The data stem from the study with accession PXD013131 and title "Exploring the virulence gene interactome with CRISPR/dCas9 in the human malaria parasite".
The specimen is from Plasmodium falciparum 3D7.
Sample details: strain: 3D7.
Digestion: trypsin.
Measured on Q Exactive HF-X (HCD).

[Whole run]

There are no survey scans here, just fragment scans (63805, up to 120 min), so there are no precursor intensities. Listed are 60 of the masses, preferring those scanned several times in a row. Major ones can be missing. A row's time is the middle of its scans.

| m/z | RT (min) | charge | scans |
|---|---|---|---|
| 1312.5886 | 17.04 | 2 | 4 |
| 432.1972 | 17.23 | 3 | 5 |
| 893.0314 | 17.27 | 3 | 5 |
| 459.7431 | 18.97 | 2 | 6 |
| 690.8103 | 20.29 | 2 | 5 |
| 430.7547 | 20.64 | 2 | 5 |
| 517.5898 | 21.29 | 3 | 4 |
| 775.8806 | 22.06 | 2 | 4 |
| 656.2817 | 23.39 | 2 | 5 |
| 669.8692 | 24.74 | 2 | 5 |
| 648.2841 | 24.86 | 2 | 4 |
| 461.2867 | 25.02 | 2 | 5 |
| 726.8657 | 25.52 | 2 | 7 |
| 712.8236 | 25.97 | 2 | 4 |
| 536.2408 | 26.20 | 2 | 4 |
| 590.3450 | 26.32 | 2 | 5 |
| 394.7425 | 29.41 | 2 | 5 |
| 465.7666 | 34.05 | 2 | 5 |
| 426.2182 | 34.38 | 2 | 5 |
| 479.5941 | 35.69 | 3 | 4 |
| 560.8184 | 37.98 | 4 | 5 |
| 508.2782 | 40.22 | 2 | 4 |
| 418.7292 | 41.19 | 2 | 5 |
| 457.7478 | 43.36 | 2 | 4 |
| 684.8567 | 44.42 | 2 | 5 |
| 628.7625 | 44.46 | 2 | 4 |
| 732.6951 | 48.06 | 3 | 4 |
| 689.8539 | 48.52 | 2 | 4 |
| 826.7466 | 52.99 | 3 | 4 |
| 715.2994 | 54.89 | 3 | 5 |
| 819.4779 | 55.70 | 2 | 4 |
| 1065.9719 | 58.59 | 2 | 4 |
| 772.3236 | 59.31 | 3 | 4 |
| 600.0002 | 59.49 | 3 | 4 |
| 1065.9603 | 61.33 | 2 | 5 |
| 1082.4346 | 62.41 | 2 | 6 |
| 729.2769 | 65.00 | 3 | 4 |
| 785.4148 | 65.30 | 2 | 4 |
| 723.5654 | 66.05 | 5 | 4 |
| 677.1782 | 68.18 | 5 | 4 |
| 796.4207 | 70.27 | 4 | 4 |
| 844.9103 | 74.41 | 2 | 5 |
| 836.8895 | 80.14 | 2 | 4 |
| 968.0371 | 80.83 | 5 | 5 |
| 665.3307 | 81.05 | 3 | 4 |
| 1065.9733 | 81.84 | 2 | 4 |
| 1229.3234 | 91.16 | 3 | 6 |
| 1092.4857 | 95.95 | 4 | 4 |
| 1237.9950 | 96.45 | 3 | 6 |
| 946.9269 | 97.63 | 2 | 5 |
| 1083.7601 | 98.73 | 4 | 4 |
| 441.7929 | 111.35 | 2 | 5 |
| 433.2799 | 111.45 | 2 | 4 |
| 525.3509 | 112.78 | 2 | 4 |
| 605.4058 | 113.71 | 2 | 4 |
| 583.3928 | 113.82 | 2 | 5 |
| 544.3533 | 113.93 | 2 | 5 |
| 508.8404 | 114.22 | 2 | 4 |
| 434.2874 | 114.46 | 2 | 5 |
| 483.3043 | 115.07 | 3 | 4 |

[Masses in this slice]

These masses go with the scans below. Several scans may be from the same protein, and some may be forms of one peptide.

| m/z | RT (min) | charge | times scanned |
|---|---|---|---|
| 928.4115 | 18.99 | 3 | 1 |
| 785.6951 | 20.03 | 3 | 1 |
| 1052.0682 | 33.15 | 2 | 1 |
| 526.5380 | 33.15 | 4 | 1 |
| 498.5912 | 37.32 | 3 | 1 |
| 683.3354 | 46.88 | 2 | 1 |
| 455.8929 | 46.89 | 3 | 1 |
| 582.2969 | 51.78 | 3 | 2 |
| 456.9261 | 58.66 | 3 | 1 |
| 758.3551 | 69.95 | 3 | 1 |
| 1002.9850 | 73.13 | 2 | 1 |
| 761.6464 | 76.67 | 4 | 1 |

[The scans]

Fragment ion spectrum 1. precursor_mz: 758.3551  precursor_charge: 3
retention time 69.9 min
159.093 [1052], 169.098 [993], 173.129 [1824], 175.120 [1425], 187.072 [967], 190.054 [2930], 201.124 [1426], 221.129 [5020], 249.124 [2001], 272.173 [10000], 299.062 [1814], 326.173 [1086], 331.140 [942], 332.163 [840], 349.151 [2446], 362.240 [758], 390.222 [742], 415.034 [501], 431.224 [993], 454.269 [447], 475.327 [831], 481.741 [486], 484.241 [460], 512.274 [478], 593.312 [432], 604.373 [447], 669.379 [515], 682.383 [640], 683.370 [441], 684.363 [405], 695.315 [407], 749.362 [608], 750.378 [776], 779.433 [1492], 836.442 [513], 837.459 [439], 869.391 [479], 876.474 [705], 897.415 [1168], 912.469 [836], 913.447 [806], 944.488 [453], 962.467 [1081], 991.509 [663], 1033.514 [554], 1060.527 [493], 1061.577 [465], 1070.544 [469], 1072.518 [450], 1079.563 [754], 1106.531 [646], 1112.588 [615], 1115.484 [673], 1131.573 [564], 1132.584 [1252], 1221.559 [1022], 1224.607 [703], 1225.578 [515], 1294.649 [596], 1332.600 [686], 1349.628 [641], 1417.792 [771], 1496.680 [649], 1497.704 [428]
Peak assignments: 362.240 (y3 +KSK) | 475.327 (y4 +L) | 604.373 (y5 +E) | 876.474 (y8 +SNA) | 991.509 (y9 +D) | 1106.531 (y10 +D) | 1221.559 (y11 +D) | 1349.628 (y12 +Q) | 1496.680 (y13 +F) | 962.467 (y16++ +IQW) | 349.151 (b3 +NSF) | 1332.600 (y12-NH3) | 897.415 (y15-NH3++) | 331.140 (b3-H2O) | 159.093 (immonium W)
Best candidate: NSFIQWFQDDDSNAELKSK via the M+1 peak
Certainty: very high
Source protein: Uncharacterized protein PF3D7_1120000 (PF11_0207, Q8IIG7)

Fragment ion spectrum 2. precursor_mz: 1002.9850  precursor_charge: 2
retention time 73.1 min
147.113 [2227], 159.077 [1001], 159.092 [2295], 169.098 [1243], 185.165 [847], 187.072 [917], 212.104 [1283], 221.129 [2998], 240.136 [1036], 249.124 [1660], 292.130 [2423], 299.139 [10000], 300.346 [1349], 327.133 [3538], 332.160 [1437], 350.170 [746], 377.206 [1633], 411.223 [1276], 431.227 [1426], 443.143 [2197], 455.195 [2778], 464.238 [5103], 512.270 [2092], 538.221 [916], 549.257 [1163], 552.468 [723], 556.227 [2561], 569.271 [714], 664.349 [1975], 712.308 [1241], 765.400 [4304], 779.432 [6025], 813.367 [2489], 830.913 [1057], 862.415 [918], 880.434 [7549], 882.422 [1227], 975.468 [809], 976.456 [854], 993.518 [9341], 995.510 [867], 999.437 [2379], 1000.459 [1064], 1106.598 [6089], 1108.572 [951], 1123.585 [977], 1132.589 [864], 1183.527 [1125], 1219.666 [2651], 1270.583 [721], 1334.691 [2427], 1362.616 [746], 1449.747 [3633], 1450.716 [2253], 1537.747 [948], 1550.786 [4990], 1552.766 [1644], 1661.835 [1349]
Peak assignments: 147.113 (y1 +K) | 377.206 (y3 +TE) | 464.238 (y4 +S) | 664.349 (y6 +SI) | 765.400 (y7 +T) | 880.434 (y8 +D) | 993.518 (y9 +L) | 1106.598 (y10 +L) | 1219.666 (y11 +L) | 1334.691 (y12 +D) | 1449.747 (y13 +D) | 1550.786 (y14 +T) | 327.133 (b2 +YY) | 455.195 (b3 +Q) | 862.415 (y8-H2O) | 1661.835 (y15-NH3) | 830.913 (y15-H2O++) | 538.221 (b4-H2O) | 299.139 (a2) | 292.130 (int(YQ))
Best candidate: YYQTDDLLLDTSISTEK
Certainty: very high
Source protein: Uncharacterized protein PF3D7_1120000 (PF11_0207, Q8IIG7)

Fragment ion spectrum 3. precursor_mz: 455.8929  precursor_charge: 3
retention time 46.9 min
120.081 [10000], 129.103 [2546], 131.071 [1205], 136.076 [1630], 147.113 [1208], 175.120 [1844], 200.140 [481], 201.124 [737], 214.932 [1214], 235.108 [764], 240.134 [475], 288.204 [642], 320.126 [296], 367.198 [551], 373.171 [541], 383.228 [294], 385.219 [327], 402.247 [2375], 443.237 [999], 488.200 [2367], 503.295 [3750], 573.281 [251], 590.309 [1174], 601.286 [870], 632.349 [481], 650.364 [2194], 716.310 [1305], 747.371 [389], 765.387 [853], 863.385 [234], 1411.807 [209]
Peak assignments: 175.120 (y1 +R) | 288.204 (y2 +L) | 402.247 (y3 +N) | 503.295 (y4 +T) | 650.364 (y5 +F) | 765.387 (y6 +D) | 373.171 (b3 +KED) | 488.200 (b4 +D) | 601.286 (b5 +I) | 716.310 (b6 +D) | 863.385 (b7 +F) | 385.219 (y3-NH3) | 632.349 (y5-H2O) | 240.134 (b2-H2O) | 120.081 (immonium F)
Best candidate: KEDDIDFTNLR
Certainty: very high
Source protein: Uncharacterized protein PF3D7_1120000 (PF11_0207, Q8IIG7)

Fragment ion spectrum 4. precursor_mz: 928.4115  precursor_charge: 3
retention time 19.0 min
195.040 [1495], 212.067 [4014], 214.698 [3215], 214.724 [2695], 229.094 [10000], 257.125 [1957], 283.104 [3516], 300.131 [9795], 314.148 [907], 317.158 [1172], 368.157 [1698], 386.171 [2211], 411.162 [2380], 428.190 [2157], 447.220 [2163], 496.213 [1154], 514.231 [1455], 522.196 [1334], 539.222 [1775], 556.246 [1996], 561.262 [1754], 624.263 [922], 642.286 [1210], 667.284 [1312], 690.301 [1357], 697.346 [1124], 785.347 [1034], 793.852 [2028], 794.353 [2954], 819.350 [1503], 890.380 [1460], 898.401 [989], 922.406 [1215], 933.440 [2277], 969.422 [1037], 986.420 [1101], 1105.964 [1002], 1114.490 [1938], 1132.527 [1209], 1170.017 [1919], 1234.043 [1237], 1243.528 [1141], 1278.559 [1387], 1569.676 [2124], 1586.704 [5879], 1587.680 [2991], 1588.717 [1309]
Peak assignments: 447.220 (y4) | 561.262 (y5 +N) | 690.301 (y6 +E) | 819.350 (y7 +E) | 890.380 (y8 +A) | 1132.527 (y10 +NK) | 1586.704 (y14) | 793.852 (y14++) | 922.406 (y16++ +EQ) | 986.420 (y17++ +Q) | 1114.490 (y20++ +GAQ) | 229.094 (b2 +NN) | 300.131 (b3 +A) | 428.190 (b4 +Q) | 556.246 (b5 +Q) | 1569.676 (y14-NH3) | 785.347 (y14-NH3++) | 1105.964 (y20-NH3++) | 1170.017 (y21-NH3++) | 1234.043 (y22-NH3++) | 212.067 (b2-NH3) | 283.104 (b3-NH3) | 411.162 (b4-NH3) | 539.222 (b5-NH3) | 667.284 (b7-NH3) | 794.353 (b8-H2O) | 257.125 (int(QQ)) | 314.148 (int(NAQ))
Best candidate: NNAQQGAQQEQPNNENKAEENKDNA
Certainty: very high
Source protein: Heat shock protein 70 (PF3D7_1134000, Q8II24)

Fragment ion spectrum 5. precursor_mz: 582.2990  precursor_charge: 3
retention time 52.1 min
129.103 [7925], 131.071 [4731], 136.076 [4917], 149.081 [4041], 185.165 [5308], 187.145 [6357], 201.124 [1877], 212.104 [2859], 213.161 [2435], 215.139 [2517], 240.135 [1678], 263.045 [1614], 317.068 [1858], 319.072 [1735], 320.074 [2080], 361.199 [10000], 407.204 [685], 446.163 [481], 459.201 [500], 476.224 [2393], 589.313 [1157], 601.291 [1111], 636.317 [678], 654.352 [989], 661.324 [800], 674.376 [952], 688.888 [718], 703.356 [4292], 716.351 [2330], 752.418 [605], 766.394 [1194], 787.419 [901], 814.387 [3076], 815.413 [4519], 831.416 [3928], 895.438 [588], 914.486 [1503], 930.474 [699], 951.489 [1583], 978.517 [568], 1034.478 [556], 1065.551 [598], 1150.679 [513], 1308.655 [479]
Peak assignments: 361.199 (y2 +WR) | 476.224 (y3 +D) | 589.313 (y4 +I) | 703.356 (y5 +N) | 831.416 (y6 +Q) | 930.474 (y7 +V) | 215.139 (b2 +TL) | 716.351 (b6) | 815.413 (b7 +V) | 914.486 (b8 +V) | 459.201 (y3-NH3) | 814.387 (y6-NH3) | 407.204 (y6-H2O++) | 187.145 (a2) | 787.419 (a7)
Best candidate: TLEKDEVVQNIDWR
Certainty: very high
Source protein: Uncharacterized protein PF3D7_1120000 (PF11_0207, Q8IIG7)

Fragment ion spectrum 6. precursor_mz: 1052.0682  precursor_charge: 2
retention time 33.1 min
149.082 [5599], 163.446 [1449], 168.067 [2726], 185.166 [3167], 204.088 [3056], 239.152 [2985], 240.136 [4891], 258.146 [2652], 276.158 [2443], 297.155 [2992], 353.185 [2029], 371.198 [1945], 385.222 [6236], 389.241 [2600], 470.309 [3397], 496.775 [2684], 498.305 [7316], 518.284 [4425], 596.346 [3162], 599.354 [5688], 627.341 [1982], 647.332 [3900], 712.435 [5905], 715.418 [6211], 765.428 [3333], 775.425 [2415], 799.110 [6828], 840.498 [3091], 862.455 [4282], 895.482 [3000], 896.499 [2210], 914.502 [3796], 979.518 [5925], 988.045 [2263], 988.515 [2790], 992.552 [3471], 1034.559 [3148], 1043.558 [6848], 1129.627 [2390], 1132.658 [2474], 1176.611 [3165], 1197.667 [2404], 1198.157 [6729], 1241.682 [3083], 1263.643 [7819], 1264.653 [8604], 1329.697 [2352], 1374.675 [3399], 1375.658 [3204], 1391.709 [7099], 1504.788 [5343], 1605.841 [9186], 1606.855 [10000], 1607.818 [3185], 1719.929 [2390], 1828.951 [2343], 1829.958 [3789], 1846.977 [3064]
Peak assignments: 276.158 (y2 +EK) | 389.241 (y3 +I) | 518.284 (y4 +E) | 647.332 (y5 +E) | 775.425 (y6 +K) | 862.455 (y7 +S) | 1176.611 (y11) | 1263.643 (y12 +S) | 1391.709 (y13 +Q) | 1504.788 (y14 +I) | 1605.841 (y15 +T) | 1846.977 (y17 +QI) | 385.222 (b3 +KQQ) | 498.305 (b4 +I) | 599.354 (b5 +T) | 712.435 (b6 +I) | 840.498 (b7 +Q) | 1241.682 (b12) | 914.502 (b17++) | 258.146 (y2-H2O) | 1374.675 (y13-NH3) | 1828.951 (y17-H2O) | 1829.958 (y17-NH3) | 979.518 (y18-NH3++) | 239.152 (b2-H2O) | 240.136 (b2-NH3) | 470.309 (a4) | 1043.558 (precursor-NH3++) | 1264.653 (y12 13C) | 1606.855 (y15 13C)
Best candidate: KQQITIQSSGGLSKEEIEK
Certainty: very high
Source protein: Heat shock protein 70 (PF3D7_1134000, Q8II24)

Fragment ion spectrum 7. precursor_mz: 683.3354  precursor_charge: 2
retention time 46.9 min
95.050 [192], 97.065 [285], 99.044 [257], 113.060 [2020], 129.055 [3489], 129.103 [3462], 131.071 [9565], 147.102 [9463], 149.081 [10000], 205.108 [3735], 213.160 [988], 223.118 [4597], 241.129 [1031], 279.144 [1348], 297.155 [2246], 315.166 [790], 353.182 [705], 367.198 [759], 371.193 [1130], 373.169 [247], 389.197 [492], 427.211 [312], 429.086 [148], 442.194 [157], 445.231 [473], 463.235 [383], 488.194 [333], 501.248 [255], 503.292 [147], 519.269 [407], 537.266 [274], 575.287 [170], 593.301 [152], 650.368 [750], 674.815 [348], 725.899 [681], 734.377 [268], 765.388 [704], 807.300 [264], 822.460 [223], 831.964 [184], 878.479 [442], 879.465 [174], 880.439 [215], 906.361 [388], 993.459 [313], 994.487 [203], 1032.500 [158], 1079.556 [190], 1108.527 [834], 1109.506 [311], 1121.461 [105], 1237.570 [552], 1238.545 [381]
The same neutral mass as scan 3, in a different charge state and at about the same time. The peaks in common include that scan's b3, b4, y4, y5 and y6.
Peak assignments: 503.292 (y4) | 650.368 (y5 +F) | 765.388 (y6 +D) | 878.479 (y7 +I) | 1108.527 (y9 +DD) | 1237.570 (y10 +E) | 373.169 (b3 +KED) | 488.194 (b4 +D) | 674.815 (precursor-NH3++)
Best candidate: KEDDIDFTNLR
Certainty: high
Source protein: Uncharacterized protein PF3D7_1120000 (PF11_0207, Q8IIG7)

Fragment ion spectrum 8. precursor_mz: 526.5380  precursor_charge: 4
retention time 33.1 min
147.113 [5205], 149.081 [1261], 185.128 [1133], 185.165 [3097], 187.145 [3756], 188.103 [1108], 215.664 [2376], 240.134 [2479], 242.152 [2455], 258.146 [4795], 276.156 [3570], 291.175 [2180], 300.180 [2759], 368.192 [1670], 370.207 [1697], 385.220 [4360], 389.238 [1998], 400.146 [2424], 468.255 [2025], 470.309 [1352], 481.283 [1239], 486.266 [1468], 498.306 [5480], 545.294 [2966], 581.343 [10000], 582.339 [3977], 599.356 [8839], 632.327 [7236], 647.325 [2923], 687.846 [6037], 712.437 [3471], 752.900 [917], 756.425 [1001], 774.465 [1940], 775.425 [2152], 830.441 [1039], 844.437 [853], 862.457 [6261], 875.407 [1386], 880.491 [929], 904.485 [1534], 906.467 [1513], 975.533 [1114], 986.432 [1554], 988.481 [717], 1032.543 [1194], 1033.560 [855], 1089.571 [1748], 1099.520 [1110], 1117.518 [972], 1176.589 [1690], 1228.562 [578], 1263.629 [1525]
The same neutral mass as scan 6, at another charge and at about the same time. Recurring here: scan 6's b6, y2, y3, y5, y6, y7, y11 and y12.
Peak assignments: 147.113 (y1 +K) | 276.156 (y2 +E) | 389.238 (y3 +I) | 647.325 (y5 +EE) | 775.425 (y6 +K) | 862.457 (y7 +S) | 975.533 (y8 +L) | 1032.543 (y9 +G) | 1089.571 (y10 +G) | 545.294 (y10++) | 1176.589 (y11 +S) | 1263.629 (y12 +S) | 632.327 (y12++) | 752.900 (y14++ +IQ) | 385.220 (b3 +KQQ) | 498.306 (b4 +I) | 599.356 (b5 +T) | 300.180 (b5++) | 712.437 (b6 +I) | 486.266 (b14+++) | 258.146 (y2-H2O) | 844.437 (y7-H2O) | 687.846 (y13-NH3++) | 240.134 (b2-NH3) | 368.192 (b3-NH3) | 481.283 (b4-NH3) | 581.343 (b5-H2O) | 291.175 (b5-H2O++) | 470.309 (a4) | 242.152 (int(QI)) | 370.207 (int(QQI))
Best candidate: KQQITIQSSGGLSKEEIEK
Certainty: very high
Source protein: Heat shock protein 70 (PF3D7_1134000, Q8II24)

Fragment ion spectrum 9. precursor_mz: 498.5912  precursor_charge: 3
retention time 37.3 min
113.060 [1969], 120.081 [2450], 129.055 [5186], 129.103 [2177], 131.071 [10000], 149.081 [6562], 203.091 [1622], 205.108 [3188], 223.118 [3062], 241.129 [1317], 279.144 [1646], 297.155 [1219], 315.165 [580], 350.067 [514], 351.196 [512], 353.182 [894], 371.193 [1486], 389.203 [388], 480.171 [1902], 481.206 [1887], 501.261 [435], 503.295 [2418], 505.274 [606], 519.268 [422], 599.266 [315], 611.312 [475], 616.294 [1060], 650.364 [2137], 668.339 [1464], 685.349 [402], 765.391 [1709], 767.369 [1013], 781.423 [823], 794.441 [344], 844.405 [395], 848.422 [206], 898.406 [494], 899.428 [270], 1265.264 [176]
Relative to scan 3, the neutral mass is about 128.09 Da heavier. Shared peaks include that scan's y4, y5 and y6. Moved by the same mass: that scan's b4 to 616.294 (b5 here), b6 to 844.405 (b7 here).
Peak assignments: 503.295 (y4) | 650.364 (y5 +F) | 765.391 (y6 +D) | 129.103 (b2++ +KK) | 616.294 (b5 +EDD) | 844.405 (b7 +ID) | 599.266 (b5-NH3) | 120.081 (immonium F)
Best candidate: KKEDDIDFTNLR
Certainty: very high
Source protein: Uncharacterized protein PF3D7_1120000 (PF11_0207, Q8IIG7)

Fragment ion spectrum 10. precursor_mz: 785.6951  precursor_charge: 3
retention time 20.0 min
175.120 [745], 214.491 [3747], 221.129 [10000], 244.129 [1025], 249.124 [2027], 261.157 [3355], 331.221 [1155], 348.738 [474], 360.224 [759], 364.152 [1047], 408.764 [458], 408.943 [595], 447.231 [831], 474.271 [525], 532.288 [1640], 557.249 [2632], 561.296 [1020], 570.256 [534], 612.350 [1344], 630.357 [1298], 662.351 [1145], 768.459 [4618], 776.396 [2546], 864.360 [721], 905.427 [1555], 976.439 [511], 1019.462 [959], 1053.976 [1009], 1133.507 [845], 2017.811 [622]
Peak assignments: 261.157 (y2 +NK) | 360.224 (y3 +V) | 474.271 (y4 +N) | 561.296 (y5 +S) | 662.351 (y6 +T) | 776.396 (y7 +N) | 905.427 (y8 +E) | 1019.462 (y9 +N) | 1133.507 (y10 +N) | 1053.976 (y18++) | 249.124 (b2 +TF) | 364.152 (b3 +D) | 864.360 (b7) | 244.129 (y2-NH3) | 221.129 (a2)
Best candidate: TFDNEKEKETNNENTSNVNK
Certainty: very high
Source protein: Uncharacterized protein PF3D7_1120000 (PF11_0207, Q8IIG7)

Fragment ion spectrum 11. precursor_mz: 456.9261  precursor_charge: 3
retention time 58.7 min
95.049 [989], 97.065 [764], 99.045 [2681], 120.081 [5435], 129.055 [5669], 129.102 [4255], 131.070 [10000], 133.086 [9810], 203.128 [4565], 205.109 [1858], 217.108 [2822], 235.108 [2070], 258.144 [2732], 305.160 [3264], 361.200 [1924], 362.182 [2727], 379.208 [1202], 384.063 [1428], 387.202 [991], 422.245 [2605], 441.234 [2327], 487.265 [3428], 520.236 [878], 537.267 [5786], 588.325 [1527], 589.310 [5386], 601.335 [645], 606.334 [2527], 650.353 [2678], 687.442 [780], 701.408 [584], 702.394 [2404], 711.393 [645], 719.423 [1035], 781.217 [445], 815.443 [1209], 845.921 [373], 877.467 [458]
Peak assignments: 422.245 (y3 +FQK) | 537.267 (y4 +D) | 650.353 (y5 +I) | 877.467 (y7 +NI) | 379.208 (b3 +QIH) | 606.334 (b5 +LN) | 719.423 (b6 +I) | 129.102 (y1-H2O) | 258.144 (y2-NH3) | 520.236 (y4-NH3) | 487.265 (y8-NH3++) | 361.200 (b3-H2O) | 362.182 (b3-NH3) | 588.325 (b5-H2O) | 589.310 (b5-NH3) | 701.408 (b6-H2O) | 702.394 (b6-NH3) | 120.081 (immonium F)
Best candidate: QIHLNIIDFQK
Certainty: very high
Source protein: Uncharacterized protein PF3D7_1120000 (PF11_0207, Q8IIG7)

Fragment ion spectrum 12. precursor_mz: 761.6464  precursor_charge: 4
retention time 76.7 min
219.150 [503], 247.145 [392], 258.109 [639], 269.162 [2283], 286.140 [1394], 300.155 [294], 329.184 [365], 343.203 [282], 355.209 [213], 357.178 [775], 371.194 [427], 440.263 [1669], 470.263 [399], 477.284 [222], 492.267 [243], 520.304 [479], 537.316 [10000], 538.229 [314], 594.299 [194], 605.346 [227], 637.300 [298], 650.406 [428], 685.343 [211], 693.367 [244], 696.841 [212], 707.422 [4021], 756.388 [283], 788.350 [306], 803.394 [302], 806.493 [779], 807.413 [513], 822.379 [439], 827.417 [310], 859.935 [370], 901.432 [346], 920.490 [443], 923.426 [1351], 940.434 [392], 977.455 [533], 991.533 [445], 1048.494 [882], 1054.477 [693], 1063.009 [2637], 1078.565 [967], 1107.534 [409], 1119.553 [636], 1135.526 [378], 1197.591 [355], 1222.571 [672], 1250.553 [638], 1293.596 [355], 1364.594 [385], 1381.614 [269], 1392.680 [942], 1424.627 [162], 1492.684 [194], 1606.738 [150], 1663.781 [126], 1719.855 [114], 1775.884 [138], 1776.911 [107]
Peak assignments: 440.263 (y4) | 537.316 (y5 +P) | 269.162 (y5++) | 650.406 (y6 +I) | 707.422 (y7 +G) | 806.493 (y8 +V) | 247.145 (b2 +VF) | 977.455 (b8) | 1048.494 (b9 +A) | 1135.526 (b10 +S) | 1250.553 (b11 +D) | 1364.594 (b12 +N) | 1492.684 (b13 +K) | 803.394 (b14++ +L) | 859.935 (b15++ +L) | 1775.884 (b16 +G) | 1063.009 (b19++ +SFD) | 1119.553 (b20++ +L) | 1197.591 (b22++ +VG) | 219.150 (a2) | 1107.534 (a10)
Best candidate: VFQGEREMASDNKLLGSFDLVGIPPAPR
Certainty: very high
Source protein: Heat shock protein 70 (PF3D7_1134000, Q8II24)

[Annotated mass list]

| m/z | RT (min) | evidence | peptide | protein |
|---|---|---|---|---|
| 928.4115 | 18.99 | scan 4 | NNAQQGAQQEQPNNENKAEENKDNA | Heat shock protein 70 (Q8II24) |
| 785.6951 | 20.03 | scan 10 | TFDNEKEKETNNENTSNVNK | PF11_0207 |
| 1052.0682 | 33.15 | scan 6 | KQQITIQSSGGLSKEEIEK | Heat shock protein 70 (Q8II24) |
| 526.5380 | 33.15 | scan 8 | KQQITIQSSGGLSKEEIEK | Heat shock protein 70 (Q8II24) |
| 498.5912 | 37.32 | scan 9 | KKEDDIDFTNLR | PF11_0207 |
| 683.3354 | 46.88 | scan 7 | KEDDIDFTNLR | PF11_0207 |
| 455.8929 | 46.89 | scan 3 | KEDDIDFTNLR | PF11_0207 |
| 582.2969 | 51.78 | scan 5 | TLEKDEVVQNIDWR | PF11_0207 |
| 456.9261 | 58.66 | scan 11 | QIHLNIIDFQK | PF11_0207 |
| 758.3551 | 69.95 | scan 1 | NSFIQWFQDDDSNAELKSK via the M+1 peak | PF11_0207 |
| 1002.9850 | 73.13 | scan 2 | YYQTDDLLLDTSISTEK | PF11_0207 |
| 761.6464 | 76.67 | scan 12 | VFQGEREMASDNKLLGSFDLVGIPPAPR | Heat shock protein 70 (Q8II24) |

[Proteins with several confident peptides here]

- Scans 1, 2, 3, 5, 7, 9, 10 and 11: 7 peptides of Uncharacterized protein PF3D7_1120000 (PF11_0207, Q8IIG7). These scans cover residues 7-34, 48-81, 126-137 and 994-1012 of its 1070 residues.
- Scans 4, 6, 8 and 12: 3 peptides of Heat shock protein 70 (PF3D7_1134000, Q8II24). These scans cover residues 474-501, 530-548 and 639-663 of its 663 residues.